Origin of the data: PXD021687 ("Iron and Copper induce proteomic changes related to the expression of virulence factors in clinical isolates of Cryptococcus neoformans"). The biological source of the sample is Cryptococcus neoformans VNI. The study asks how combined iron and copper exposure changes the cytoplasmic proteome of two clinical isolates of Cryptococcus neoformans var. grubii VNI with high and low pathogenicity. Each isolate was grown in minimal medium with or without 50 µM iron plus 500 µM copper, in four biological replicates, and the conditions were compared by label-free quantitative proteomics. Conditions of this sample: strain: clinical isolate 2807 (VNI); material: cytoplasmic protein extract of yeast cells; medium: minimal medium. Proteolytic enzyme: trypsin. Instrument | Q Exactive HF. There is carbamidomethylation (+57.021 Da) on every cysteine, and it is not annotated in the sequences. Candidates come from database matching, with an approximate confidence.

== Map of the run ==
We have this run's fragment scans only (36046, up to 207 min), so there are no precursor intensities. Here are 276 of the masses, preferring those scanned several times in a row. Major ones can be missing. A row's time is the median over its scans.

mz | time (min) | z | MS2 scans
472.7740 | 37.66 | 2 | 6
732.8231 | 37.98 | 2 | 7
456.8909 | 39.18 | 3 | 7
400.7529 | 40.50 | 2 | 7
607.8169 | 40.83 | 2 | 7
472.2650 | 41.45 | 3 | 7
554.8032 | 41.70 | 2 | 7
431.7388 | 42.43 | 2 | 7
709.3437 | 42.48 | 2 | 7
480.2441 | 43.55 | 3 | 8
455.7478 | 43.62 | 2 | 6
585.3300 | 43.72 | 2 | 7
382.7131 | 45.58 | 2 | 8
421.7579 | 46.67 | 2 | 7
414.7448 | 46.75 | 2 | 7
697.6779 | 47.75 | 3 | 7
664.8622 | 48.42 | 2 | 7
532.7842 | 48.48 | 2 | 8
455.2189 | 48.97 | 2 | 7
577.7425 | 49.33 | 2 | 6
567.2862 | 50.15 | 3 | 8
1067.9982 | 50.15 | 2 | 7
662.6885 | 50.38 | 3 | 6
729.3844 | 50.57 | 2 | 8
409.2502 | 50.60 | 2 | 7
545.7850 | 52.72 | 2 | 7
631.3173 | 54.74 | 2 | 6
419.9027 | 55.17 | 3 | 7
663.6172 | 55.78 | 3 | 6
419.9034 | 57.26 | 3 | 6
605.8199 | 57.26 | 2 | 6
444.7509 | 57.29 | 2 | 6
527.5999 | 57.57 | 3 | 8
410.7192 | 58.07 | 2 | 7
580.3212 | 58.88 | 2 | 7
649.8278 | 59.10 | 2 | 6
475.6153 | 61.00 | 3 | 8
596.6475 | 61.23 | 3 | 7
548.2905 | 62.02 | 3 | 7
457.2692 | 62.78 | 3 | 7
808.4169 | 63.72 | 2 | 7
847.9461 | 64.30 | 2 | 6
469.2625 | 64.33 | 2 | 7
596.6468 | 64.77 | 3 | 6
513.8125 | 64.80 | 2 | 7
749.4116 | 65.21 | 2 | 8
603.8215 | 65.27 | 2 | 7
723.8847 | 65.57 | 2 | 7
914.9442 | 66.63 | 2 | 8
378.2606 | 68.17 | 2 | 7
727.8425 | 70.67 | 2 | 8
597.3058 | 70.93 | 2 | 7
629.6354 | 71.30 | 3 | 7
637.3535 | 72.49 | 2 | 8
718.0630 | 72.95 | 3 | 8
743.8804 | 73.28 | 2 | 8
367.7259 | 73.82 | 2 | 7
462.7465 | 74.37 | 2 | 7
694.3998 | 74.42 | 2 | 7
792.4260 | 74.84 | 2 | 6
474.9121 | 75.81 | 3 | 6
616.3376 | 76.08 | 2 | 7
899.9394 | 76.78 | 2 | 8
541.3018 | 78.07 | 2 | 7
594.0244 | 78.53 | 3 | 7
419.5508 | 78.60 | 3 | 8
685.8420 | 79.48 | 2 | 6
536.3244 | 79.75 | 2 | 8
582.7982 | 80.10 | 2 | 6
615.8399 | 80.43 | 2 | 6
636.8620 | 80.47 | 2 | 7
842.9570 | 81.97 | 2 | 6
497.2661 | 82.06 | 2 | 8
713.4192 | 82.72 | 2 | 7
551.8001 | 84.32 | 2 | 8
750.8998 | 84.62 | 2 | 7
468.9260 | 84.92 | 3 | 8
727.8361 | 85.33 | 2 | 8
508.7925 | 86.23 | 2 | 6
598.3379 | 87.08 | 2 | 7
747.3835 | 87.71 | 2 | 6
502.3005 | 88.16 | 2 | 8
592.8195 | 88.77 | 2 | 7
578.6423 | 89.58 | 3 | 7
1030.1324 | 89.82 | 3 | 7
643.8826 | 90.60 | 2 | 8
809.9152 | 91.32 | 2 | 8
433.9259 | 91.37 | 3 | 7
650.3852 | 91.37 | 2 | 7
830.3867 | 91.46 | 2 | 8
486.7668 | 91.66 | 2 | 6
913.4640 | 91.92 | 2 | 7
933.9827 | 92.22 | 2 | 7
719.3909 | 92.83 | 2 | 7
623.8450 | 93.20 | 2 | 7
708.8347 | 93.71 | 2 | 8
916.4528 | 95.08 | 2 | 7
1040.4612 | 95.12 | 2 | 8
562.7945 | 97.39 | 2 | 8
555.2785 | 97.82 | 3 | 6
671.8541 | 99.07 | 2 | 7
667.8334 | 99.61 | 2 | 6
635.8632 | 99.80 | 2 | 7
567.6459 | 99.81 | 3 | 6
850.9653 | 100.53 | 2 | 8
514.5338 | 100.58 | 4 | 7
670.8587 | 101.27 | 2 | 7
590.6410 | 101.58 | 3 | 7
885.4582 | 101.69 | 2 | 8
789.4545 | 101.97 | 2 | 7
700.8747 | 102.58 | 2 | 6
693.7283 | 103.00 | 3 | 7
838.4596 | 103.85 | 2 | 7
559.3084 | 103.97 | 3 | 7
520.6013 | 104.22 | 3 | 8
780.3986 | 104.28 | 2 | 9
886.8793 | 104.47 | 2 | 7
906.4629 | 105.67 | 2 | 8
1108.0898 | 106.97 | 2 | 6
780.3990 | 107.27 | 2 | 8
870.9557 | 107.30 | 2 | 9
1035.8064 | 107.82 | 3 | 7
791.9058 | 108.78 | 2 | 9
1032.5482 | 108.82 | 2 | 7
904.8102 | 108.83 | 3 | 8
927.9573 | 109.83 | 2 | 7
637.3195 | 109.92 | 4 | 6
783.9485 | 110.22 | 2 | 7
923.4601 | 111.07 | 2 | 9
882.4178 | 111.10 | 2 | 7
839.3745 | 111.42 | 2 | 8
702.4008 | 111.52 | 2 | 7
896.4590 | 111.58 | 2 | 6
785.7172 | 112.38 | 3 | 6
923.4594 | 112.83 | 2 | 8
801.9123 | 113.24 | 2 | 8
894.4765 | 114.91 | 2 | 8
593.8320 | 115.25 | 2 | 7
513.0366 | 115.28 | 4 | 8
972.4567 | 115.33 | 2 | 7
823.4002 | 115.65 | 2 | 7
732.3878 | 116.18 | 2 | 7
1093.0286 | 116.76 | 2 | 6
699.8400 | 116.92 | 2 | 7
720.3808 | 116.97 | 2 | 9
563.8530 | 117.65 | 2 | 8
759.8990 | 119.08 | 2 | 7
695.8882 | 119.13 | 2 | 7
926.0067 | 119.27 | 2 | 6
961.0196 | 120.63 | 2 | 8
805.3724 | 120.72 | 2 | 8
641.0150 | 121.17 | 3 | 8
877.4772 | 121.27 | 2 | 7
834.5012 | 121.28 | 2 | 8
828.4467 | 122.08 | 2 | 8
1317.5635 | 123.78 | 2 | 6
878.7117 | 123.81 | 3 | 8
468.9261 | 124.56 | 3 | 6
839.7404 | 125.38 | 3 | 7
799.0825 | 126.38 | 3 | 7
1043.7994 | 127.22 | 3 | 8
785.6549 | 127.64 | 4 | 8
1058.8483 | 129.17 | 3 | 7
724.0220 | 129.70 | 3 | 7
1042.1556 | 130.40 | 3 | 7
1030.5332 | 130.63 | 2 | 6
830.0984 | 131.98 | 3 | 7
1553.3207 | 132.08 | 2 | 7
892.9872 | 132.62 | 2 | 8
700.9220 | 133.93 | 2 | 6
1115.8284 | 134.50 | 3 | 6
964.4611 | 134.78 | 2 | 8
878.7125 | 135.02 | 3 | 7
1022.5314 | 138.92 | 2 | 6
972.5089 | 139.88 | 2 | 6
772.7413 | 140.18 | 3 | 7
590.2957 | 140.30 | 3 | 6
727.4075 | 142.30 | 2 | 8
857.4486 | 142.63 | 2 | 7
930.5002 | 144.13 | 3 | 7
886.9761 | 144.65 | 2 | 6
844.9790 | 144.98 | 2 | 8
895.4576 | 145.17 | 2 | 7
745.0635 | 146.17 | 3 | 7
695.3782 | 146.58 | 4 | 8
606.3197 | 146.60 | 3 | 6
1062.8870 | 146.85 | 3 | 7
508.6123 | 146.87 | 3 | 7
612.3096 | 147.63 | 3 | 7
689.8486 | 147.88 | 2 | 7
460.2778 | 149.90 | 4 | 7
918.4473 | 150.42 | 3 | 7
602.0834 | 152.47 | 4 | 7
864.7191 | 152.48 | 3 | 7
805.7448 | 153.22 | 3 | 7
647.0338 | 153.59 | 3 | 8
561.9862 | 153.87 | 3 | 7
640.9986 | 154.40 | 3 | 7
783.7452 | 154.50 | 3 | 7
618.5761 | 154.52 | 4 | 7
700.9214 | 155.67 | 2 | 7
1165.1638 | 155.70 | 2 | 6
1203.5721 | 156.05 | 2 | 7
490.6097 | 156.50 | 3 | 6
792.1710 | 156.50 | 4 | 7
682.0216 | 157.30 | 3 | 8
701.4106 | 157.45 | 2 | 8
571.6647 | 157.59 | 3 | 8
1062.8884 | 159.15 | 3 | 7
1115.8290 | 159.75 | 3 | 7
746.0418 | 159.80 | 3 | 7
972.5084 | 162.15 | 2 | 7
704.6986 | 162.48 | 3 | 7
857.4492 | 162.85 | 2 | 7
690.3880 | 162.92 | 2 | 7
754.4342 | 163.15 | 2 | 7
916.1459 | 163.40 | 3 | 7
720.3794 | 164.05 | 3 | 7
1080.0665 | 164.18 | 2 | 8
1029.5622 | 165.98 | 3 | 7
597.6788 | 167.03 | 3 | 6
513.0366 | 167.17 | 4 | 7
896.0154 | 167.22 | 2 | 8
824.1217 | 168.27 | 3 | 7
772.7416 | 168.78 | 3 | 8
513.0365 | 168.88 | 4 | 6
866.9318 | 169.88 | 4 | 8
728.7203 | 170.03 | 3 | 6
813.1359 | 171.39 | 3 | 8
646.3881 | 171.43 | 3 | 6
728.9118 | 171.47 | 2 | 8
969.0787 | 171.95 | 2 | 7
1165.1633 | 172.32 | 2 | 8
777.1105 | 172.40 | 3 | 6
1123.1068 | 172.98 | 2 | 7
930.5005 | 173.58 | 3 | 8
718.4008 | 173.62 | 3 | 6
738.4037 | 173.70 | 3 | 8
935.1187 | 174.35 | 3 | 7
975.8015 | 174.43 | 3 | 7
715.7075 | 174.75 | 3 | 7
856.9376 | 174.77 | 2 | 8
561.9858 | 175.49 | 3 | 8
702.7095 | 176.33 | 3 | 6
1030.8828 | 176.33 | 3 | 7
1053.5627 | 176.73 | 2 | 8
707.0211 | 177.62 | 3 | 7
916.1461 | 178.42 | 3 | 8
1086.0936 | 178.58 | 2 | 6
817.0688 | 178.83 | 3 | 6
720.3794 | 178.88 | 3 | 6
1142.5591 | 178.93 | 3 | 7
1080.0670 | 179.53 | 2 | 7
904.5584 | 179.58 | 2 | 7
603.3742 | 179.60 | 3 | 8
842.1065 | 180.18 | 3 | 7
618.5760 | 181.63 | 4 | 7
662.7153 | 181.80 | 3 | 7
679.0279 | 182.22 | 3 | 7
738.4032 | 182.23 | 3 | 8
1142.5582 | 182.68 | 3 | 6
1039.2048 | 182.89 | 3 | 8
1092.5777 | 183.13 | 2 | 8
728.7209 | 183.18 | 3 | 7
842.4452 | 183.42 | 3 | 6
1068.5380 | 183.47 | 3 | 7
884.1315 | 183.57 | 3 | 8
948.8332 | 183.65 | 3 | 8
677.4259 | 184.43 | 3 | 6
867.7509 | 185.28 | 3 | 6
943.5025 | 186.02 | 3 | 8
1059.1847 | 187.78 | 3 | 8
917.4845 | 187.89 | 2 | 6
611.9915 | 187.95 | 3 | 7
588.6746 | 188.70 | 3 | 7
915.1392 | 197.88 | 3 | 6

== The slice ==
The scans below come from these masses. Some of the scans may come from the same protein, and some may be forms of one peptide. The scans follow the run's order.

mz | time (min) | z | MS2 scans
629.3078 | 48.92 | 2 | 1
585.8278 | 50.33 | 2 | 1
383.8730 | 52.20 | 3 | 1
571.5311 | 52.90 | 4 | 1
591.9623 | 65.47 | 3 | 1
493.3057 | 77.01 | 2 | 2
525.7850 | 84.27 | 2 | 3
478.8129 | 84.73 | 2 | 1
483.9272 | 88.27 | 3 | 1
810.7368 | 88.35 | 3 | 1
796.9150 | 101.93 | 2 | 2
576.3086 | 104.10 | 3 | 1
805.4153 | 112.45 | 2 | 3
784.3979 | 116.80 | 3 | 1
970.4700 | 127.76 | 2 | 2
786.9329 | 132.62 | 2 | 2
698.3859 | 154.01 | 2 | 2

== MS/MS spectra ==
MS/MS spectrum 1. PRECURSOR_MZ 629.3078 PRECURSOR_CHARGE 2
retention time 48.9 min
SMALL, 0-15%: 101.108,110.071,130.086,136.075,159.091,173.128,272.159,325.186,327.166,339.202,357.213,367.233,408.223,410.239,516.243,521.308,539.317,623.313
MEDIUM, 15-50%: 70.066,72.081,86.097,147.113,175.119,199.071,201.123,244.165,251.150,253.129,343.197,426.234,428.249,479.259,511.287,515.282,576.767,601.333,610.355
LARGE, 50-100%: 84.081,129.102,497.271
Peaks accounted for: 175.119 (y1), 623.313 (y5), 101.108 (a1), 72.081 (imm. V), 84.081 (imm. K-17), 86.097 (imm. L/I), 136.075 (imm. Y)
Possible sequences:
1. KYDIDVGYER (uncertain)

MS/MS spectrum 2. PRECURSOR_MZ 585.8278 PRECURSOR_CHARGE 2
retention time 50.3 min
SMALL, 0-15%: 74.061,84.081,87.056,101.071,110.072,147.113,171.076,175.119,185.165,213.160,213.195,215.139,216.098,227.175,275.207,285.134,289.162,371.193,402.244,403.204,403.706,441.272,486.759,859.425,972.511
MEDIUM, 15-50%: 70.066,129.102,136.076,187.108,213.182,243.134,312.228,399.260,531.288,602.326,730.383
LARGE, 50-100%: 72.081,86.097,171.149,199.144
Peaks accounted for: 175.119 (y1), 289.162 (y2), 402.244 (y3), 531.288 (y4), 602.326 (y5), 730.383 (y6), 859.425 (y7), 972.511 (y8), 486.759 (y8(2+)), 199.144 (b2), 312.228 (b3), 441.272 (b4), 171.149 (a2), 185.165 (int(VL-28)), 213.160 (int(VL)), 215.139 (int(LE-28)), 243.134 (int(LE)), 371.193 (int(LEQ)), 72.081 (imm. V), 86.097 (imm. L/I), 87.056 (imm. N), 101.071 (imm. Q)
Possible sequences:
1. VVLEQAEINR (secure)

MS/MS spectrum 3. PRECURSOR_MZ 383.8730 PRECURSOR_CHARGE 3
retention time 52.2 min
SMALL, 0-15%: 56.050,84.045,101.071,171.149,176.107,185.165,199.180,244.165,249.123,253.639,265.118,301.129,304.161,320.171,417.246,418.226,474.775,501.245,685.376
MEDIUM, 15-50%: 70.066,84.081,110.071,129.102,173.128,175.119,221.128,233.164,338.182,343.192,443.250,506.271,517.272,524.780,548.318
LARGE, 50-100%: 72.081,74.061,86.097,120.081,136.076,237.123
Peaks accounted for: 175.119 (y1), 548.318 (y4), 685.376 (y5), 343.192 (y5(2+)), 443.250 (y7(2+)), 524.780 (y8(2+)), 265.118 (b2), 74.061 (a1), 237.123 (a2), 301.129 (int(HY)), 320.171 (int(SLH-18)), 338.182 (int(SLH)), 501.245 (int(YSLH)), 70.066 (imm. P), 86.097 (imm. L/I), 110.071 (imm. H), 136.076 (imm. Y)
Possible sequences:
1. TYSLHYPIR (secure)

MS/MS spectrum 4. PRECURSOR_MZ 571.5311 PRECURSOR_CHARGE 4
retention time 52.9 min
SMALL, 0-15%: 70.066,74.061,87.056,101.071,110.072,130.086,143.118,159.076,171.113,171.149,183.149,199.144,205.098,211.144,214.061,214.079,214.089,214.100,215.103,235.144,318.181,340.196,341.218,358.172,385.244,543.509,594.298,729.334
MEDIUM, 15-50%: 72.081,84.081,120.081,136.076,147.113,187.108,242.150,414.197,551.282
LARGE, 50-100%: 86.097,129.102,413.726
Peaks accounted for: 147.113 (y1), 74.061 (y1(2+)), 551.282 (y4), 340.196 (y5(2+)), 413.726 (y6(2+)), 171.113 (b2), 242.150 (b3), 594.298 (b6), 729.334 (b13(2+)), 129.102 (y1-18), 130.086 (y1-17), 143.118 (a2), 84.081 (imm. K-17), 86.097 (imm. L/I), 87.056 (imm. N), 101.071 (imm. Q), 110.072 (imm. H), 120.081 (imm. F), 136.076 (imm. Y)
Possible sequences:
1. LGAHNTLNYKDDDFKEQFK (probable)

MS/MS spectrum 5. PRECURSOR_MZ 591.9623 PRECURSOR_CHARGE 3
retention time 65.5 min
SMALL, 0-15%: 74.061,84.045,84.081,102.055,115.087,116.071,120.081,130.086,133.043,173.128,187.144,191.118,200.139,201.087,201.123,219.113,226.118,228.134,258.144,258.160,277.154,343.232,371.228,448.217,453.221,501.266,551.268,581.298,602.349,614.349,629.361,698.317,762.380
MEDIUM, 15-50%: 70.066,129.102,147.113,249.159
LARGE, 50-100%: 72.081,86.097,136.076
Peaks accounted for: 147.113 (y1), 74.061 (y1(2+)), 602.349 (y5), 762.380 (y6), 371.228 (b3), 129.102 (y1-18), 130.086 (y1-17), 448.217 (b7-18(2+)), 343.232 (a3), 258.144 (int(KE)), 72.081 (imm. V), 84.045 (imm. E-18), 84.081 (imm. K-17), 86.097 (imm. L/I), 102.055 (imm. E), 133.043 (imm. C(cam)), 136.076 (imm. Y)
Possible sequences:
1. IKEDYTYVCQDIVK (probable)

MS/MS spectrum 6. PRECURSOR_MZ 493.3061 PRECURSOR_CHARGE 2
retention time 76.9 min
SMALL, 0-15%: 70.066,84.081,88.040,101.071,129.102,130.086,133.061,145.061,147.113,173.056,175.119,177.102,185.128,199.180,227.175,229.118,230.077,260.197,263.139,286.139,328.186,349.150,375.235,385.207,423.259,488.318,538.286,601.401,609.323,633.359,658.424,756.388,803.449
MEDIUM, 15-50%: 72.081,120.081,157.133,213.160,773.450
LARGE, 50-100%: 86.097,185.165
Peaks accounted for: 175.119 (y1), 375.235 (y3), 488.318 (y4), 601.401 (y5), 658.424 (y6), 773.450 (y7), 213.160 (b2), 328.186 (b3), 385.207 (b4), 185.165 (a2), 199.180 (int(LL-28)), 227.175 (int(LL)), 229.118 (int(ID)), 286.139 (int(IDG)), 72.081 (imm. V), 86.097 (imm. L/I), 88.040 (imm. D)
Possible sequences:
1. VIDGLLTVR (secure)
Probably co-isolated: DGGFADYIK, charge 2, m/z 493.23; its peaks: 147.113 (y1), 173.056 (b2), 230.077 (b3), 260.197 (y2), 423.259 (y3), 538.286 (y4), 609.323 (y5), 756.388 (y6)

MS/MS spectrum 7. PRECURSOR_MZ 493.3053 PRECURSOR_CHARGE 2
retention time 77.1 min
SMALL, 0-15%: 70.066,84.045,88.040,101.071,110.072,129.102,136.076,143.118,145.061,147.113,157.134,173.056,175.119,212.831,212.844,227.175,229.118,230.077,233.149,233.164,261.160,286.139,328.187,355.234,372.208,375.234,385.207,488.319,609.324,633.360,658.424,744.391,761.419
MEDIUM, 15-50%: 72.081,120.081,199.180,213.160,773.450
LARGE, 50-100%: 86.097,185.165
Same precursor as scan 6 and at about the same time. Shared peaks include that scan's b2, b3, b4, y1, y3, y4, y6 and y7.
Peaks accounted for: 175.119 (y1), 375.234 (y3), 488.319 (y4), 658.424 (y6), 773.450 (y7), 213.160 (b2), 328.187 (b3), 385.207 (b4), 185.165 (a2), 145.061 (int(DG-28)), 173.056 (int(DG)), 199.180 (int(LL-28)), 227.175 (int(LL)), 229.118 (int(ID)), 286.139 (int(IDG)), 72.081 (imm. V), 86.097 (imm. L/I), 88.040 (imm. D)
Possible sequences:
1. VIDGLLTVR (secure)

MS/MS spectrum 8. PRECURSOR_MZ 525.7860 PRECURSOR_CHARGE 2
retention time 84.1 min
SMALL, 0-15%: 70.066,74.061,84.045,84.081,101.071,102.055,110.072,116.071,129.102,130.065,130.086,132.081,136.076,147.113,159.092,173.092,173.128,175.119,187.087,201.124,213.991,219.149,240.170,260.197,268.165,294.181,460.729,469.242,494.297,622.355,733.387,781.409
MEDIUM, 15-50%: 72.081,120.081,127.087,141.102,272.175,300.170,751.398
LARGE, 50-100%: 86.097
Peaks accounted for: 147.113 (y1), 294.181 (y2), 494.297 (y4), 622.355 (y5), 751.398 (y6), 469.242 (y7(2+)), 300.170 (b2), 129.102 (y1-18), 130.086 (y1-17), 733.387 (y6-18), 460.729 (y7-17(2+)), 272.175 (a2), 173.128 (int(SI-28)), 201.124 (int(SI)), 84.045 (imm. E-18), 84.081 (imm. K-17), 86.097 (imm. L/I), 101.071 (imm. Q), 102.055 (imm. E), 120.081 (imm. F), 159.092 (imm. W)
Possible sequences:
1. LWEQSIFK (secure)

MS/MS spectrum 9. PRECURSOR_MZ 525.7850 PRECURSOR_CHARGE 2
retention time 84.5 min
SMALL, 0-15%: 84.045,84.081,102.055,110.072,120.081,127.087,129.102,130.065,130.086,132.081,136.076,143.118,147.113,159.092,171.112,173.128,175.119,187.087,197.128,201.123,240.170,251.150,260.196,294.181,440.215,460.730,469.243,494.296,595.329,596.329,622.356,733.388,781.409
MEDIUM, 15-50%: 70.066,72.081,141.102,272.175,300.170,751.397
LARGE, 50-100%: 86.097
The same precursor as scan 8 and at about the same time. The peaks in common include that scan's b2, y1, y2, y4, y5, y6 and y7(2+).
Peaks accounted for: 147.113 (y1), 294.181 (y2), 494.296 (y4), 622.356 (y5), 751.397 (y6), 469.243 (y7(2+)), 300.170 (b2), 129.102 (y1-18), 130.086 (y1-17), 733.388 (y6-18), 460.730 (y7-17(2+)), 272.175 (a2), 173.128 (int(SI-28)), 201.123 (int(SI)), 84.045 (imm. E-18), 84.081 (imm. K-17), 86.097 (imm. L/I), 102.055 (imm. E), 120.081 (imm. F), 159.092 (imm. W)
Possible sequences:
1. LWEQSIFK (secure)

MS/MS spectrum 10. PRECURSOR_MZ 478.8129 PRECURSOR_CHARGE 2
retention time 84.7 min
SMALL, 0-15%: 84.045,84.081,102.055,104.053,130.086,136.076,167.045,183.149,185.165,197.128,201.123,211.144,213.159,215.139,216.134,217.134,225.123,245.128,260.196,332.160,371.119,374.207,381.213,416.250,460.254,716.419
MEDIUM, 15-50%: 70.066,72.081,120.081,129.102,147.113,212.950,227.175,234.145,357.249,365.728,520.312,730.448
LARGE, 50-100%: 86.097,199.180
Peaks accounted for: 147.113 (y1), 260.196 (y2), 357.249 (y3), 520.312 (y4), 730.448 (y6), 365.728 (y6(2+)), 227.175 (b2), 129.102 (y1-18), 130.086 (y1-17), 199.180 (a2), 183.149 (int(LP-28)), 211.144 (int(LP)), 374.207 (int(PIY)), 70.066 (imm. P), 84.081 (imm. K-17), 86.097 (imm. L/I), 136.076 (imm. Y)
Possible sequences:
1. LLPIYPIK (secure)

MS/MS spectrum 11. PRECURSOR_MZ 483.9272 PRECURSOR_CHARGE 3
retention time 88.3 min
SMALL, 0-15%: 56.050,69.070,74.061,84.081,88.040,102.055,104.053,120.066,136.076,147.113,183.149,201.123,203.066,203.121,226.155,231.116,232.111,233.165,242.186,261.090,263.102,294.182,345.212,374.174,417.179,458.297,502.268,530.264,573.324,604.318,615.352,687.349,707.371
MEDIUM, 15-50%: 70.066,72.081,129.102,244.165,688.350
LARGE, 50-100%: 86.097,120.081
Peaks accounted for: 147.113 (y1), 74.061 (y1(2+)), 244.165 (y2), 345.212 (y3), 458.297 (y4), 573.324 (y5), 688.350 (y6), 242.186 (b2), 502.268 (b4), 615.352 (b5), 129.102 (y1-18), 226.155 (y2-18), 261.090 (int(ME)), 263.102 (int(FD)), 374.174 (int(MEL)), 70.066 (imm. P), 84.081 (imm. K-17), 86.097 (imm. L/I), 88.040 (imm. D), 102.055 (imm. E), 104.053 (imm. M), 120.081 (imm. F)
Possible sequences:
1. IKMELFDDITPK (secure)

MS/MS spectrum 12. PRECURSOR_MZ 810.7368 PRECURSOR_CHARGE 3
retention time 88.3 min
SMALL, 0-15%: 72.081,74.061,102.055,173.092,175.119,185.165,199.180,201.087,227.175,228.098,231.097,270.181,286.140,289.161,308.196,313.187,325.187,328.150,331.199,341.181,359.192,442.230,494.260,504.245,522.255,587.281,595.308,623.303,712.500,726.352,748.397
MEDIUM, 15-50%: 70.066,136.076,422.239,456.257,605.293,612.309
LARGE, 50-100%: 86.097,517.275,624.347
Peaks accounted for: 175.119 (y1), 289.161 (y2), 612.309 (y5), 726.352 (y6), 517.275 (y9(2+)), 201.087 (b2), 173.092 (a2), 199.180 (int(LL-28)), 227.175 (int(LL)), 231.097 (int(TE)), 308.196 (int(PPL)), 325.187 (int(PLN)), 328.150 (int(TEP)), 422.239 (int(PPLN)), 70.066 (imm. P), 72.081 (imm. V), 74.061 (imm. T), 86.097 (imm. L/I), 102.055 (imm. E), 136.076 (imm. Y)
Possible sequences:
1. AEPEDHYVLLTEPPLNPPENR (probable)

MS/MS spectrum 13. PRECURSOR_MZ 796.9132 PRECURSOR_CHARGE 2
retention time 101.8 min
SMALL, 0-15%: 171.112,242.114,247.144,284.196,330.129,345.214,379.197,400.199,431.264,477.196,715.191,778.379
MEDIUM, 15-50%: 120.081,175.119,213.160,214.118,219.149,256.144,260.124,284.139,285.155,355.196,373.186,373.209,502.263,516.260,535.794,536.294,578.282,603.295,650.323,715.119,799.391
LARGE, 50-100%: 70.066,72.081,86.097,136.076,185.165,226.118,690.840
Peaks accounted for: 175.119 (y1), 650.323 (y6), 778.379 (y7), 578.282 (y10(2+)), 690.840 (y12(2+)), 213.160 (b2), 185.165 (a2), 219.149 (int(FV-28)), 226.118 (int(PQ)), 247.144 (int(FV)), 285.155 (int(VQG)), 373.186 (int(PQF)), 603.295 (int(PQFMV)), 70.066 (imm. P), 72.081 (imm. V), 86.097 (imm. L/I), 120.081 (imm. F)
Possible sequences:
1. VIPQFMVQGGDFVR (probable)

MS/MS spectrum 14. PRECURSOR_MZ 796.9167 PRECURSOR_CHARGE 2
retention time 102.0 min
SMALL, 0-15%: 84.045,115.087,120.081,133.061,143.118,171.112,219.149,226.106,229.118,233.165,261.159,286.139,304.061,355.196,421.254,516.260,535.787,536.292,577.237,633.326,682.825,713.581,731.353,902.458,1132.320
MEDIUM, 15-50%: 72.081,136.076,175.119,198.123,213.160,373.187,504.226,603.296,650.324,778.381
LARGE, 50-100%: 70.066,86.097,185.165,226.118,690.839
Same precursor as scan 13 and at about the same time. Recurring here: that scan's b2, y1, y6, y7 and y12(2+).
Peaks accounted for: 175.119 (y1), 421.254 (y3), 650.324 (y6), 778.381 (y7), 690.839 (y12(2+)), 213.160 (b2), 185.165 (a2), 198.123 (int(PQ-28)), 226.118 (int(PQ)), 373.187 (int(PQF)), 504.226 (int(PQFM)), 603.296 (int(PQFMV)), 731.353 (int(PQFMVQ)), 70.066 (imm. P), 72.081 (imm. V), 84.045 (imm. Q-17), 86.097 (imm. L/I), 120.081 (imm. F)
Possible sequences:
1. VIPQFMVQGGDFVR (probable)

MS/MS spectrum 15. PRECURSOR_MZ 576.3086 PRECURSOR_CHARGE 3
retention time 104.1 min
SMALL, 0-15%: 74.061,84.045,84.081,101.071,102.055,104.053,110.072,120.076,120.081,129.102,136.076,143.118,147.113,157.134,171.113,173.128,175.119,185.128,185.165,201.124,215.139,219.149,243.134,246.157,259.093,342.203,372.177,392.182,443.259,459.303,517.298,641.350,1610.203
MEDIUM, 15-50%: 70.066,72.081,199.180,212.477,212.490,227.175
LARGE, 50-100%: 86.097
Peaks accounted for: no assignments
Possible sequences: none found

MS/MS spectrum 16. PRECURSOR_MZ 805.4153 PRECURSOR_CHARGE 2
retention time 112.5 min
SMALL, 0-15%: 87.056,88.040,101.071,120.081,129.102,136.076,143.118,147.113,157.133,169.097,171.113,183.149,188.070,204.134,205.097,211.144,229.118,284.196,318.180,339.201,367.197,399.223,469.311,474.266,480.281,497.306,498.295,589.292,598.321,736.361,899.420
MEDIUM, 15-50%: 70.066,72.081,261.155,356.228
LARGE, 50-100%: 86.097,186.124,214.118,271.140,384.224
Peaks accounted for: 147.113 (y1), 204.134 (y2), 261.155 (y3), 474.266 (y5), 589.292 (y6), 736.361 (y7), 899.420 (y8), 214.118 (b2), 271.140 (b3), 384.224 (b4), 497.306 (b5), 129.102 (y1-18), 367.197 (b4-17), 480.281 (b5-17), 87.056 (a1), 186.124 (a2), 356.228 (a4), 469.311 (a5), 143.118 (int(GL-28)), 171.113 (int(GL)), 229.118 (int(ID)), 284.196 (int(GLI)), 399.223 (int(GLID)), 72.081 (imm. V), 86.097 (imm. L/I), 88.040 (imm. D), 120.081 (imm. F), 136.076 (imm. Y)
Possible sequences:
1. NVGLIDVYFDNVGGK (secure)

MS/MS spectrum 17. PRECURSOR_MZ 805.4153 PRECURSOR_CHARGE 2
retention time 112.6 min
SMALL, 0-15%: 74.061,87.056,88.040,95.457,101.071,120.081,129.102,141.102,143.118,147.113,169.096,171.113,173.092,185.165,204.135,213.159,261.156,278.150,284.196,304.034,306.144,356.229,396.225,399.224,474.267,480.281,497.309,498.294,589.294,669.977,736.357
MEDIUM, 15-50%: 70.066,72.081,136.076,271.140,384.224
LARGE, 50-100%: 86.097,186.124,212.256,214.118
The same precursor as scan 16 and at about the same time. Recurring here: scan 16's b4, b5, y1, y2, y3, y5, y6 and y7.
Peaks accounted for: 147.113 (y1), 204.135 (y2), 261.156 (y3), 474.267 (y5), 589.294 (y6), 736.357 (y7), 214.118 (b2), 271.140 (b3), 384.224 (b4), 497.309 (b5), 129.102 (y1-18), 480.281 (b5-17), 87.056 (a1), 186.124 (a2), 356.229 (a4), 143.118 (int(GL-28)), 171.113 (int(GL)), 284.196 (int(GLI)), 399.224 (int(GLID)), 72.081 (imm. V), 86.097 (imm. L/I), 88.040 (imm. D), 120.081 (imm. F), 136.076 (imm. Y)
Possible sequences:
1. NVGLIDVYFDNVGGK (secure)

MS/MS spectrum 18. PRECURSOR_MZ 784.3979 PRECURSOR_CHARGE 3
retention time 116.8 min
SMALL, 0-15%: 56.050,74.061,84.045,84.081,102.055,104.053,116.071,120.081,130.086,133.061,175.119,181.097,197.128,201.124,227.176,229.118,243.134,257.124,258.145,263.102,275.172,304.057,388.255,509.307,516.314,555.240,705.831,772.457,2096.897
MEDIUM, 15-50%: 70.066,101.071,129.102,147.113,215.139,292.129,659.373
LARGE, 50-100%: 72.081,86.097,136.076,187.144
Peaks accounted for: no assignments
Possible sequences: no peptide assigned

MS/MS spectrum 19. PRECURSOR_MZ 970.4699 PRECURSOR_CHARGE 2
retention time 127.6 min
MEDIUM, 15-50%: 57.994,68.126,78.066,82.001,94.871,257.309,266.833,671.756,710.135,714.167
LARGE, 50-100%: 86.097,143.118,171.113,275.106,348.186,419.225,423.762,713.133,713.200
Peaks accounted for: 348.186 (y3), 419.225 (y4), 171.113 (b2), 143.118 (a2), 86.097 (imm. L/I)
Possible sequences:
1. GIEDLDFFIGDEAVANSK (uncertain)

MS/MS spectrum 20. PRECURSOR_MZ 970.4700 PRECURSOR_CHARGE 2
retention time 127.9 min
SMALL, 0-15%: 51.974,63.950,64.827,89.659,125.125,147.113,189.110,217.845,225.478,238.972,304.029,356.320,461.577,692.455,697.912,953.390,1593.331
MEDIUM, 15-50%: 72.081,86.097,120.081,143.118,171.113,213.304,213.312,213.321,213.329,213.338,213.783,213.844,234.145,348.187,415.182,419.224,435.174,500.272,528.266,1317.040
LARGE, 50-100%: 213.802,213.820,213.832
Peaks accounted for: 147.113 (y1), 234.145 (y2), 348.187 (y3), 419.224 (y4), 171.113 (b2), 415.182 (b4), 528.266 (b5), 143.118 (a2), 500.272 (a5), 72.081 (imm. V), 86.097 (imm. L/I), 120.081 (imm. F)
Possible sequences:
1. GIEDLDFFIGDEAVANSK (probable)

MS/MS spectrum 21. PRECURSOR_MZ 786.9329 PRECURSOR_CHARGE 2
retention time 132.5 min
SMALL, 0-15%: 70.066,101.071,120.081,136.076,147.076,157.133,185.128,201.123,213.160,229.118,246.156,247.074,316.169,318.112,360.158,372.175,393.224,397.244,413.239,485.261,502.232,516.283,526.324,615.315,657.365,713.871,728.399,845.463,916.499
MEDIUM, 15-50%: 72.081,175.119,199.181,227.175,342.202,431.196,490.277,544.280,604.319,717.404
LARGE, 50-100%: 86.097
Peaks accounted for: 175.119 (y1), 246.156 (y2), 393.224 (y3), 490.277 (y4), 604.319 (y5), 717.404 (y6), 845.463 (y7), 916.499 (y8), 227.175 (b2), 342.202 (b3), 544.280 (b5), 657.365 (b6), 728.399 (b7), 199.181 (a2), 516.283 (a5), 157.133 (int(AL-28)), 185.128 (int(AL)), 201.123 (int(LD-28)), 229.118 (int(LD)), 247.074 (int(DM)), 316.169 (int(MAL)), 318.112 (int(DMA)), 360.158 (int(LDM)), 431.196 (int(LDMA)), 70.066 (imm. P), 86.097 (imm. L/I), 101.071 (imm. Q), 120.081 (imm. F)
Possible sequences:
1. ILDMALAQLNPFAR (secure)

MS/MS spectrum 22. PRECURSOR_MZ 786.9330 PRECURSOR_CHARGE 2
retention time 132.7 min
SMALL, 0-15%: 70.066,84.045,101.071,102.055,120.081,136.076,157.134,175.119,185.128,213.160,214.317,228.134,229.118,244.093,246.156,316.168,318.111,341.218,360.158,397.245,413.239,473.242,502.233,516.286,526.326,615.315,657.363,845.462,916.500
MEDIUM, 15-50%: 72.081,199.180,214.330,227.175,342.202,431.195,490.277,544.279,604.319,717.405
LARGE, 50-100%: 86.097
Same precursor as scan 21 and at about the same time. Shared peaks include that scan's b6, y1, y2, y4, y5, y6, y7 and y8.
Peaks accounted for: 175.119 (y1), 246.156 (y2), 490.277 (y4), 604.319 (y5), 717.405 (y6), 845.462 (y7), 916.500 (y8), 227.175 (b2), 342.202 (b3), 473.242 (b4), 544.279 (b5), 657.363 (b6), 199.180 (a2), 516.286 (a5), 157.134 (int(AL-28)), 185.128 (int(AL)), 228.134 (int(LN)), 229.118 (int(LD)), 316.168 (int(MAL)), 318.111 (int(DMA)), 360.158 (int(LDM)), 431.195 (int(LDMA)), 70.066 (imm. P), 84.045 (imm. Q-17), 86.097 (imm. L/I), 101.071 (imm. Q), 120.081 (imm. F)
Possible sequences:
1. ILDMALAQLNPFAR (secure)

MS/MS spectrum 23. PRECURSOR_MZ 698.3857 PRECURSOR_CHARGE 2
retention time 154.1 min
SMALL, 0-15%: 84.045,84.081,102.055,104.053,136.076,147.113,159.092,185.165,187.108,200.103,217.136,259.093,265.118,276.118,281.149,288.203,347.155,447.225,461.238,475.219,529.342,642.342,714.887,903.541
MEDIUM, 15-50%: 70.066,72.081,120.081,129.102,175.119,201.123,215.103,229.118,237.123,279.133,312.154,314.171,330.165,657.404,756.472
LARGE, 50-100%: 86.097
Peaks accounted for: 175.119 (y1), 288.203 (y2), 529.342 (y4), 657.404 (y5), 756.472 (y6), 903.541 (y7), 229.118 (b2), 330.165 (b3), 312.154 (b3-18), 475.219 (b4-18), 201.123 (a2), 237.123 (int(TY-28)), 265.118 (int(TY)), 72.081 (imm. V), 84.045 (imm. Q-17), 86.097 (imm. L/I), 120.081 (imm. F), 136.076 (imm. Y)
Possible sequences:
1. DITYFVQQLLR (secure)

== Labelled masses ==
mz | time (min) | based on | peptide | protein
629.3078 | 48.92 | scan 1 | KYDIDVGYER (uncertain) | Actin binding protein (J9VSN6), if the peptide is right
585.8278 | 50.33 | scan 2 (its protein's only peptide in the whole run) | VVLEQAEINR | Ornithine cyclodeaminase (J9W1T0) (rests on one peptide)
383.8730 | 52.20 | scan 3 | TYSLHYPIR | Actin binding protein (J9VSN6)
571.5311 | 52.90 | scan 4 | LGAHNTLNYKDDDFKEQFK | Cytoplasmic protein (J9VM12)
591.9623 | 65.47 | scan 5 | IKEDYTYVCQDIVK | Actin binding protein (J9VSN6)
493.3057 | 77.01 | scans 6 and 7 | VIDGLLTVR | Peptidyl-prolyl cis-trans isomerase (J9VSJ1)
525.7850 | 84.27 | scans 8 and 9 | LWEQSIFK | Actin binding protein (J9VSN6)
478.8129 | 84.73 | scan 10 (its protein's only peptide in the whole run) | LLPIYPIK | Oxidoreductase (J9VJ72) (rests on one peptide)
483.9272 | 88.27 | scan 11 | IKMELFDDITPK | Peptidyl-prolyl cis-trans isomerase (J9VSJ1)
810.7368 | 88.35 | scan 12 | AEPEDHYVLLTEPPLNPPENR | Actin binding protein (J9VSN6)
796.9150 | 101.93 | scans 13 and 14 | VIPQFMVQGGDFVR | Peptidyl-prolyl cis-trans isomerase (J9VSJ1)
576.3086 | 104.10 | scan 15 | not assigned | -
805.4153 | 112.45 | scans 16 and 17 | NVGLIDVYFDNVGGK | Cytoplasmic protein (J9VM12)
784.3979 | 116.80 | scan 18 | not assigned | -
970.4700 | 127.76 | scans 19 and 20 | GIEDLDFFIGDEAVANSK | Actin binding protein (J9VSN6)
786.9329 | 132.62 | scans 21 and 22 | ILDMALAQLNPFAR | Cytoplasmic protein (J9VM12)
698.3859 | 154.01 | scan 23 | DITYFVQQLLR | Actin binding protein (J9VSN6)

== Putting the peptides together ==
- Scans 3, 5, 8, 9, 12, 20 and 23: 6 peptides of Actin binding protein (CNAG_01402, J9VSN6). These scans cover residues 71-97, 110-117, 121-141, 217-227 and 247-260 of its 438 residues. Scans 1 and 19 may belong here too.
- Scans 4, 16, 17, 21 and 22: 3 peptides of Cytoplasmic protein (CNAG_00605, J9VM12). These scans cover residues 195-242 of its 344 residues.
- Scans 6, 7, 11, 13 and 14: 3 peptides of Peptidyl-prolyl cis-trans isomerase (CNAG_04823, J9VSJ1). These scans cover residues 29-40, 70-83 and 146-154 of its 179 residues.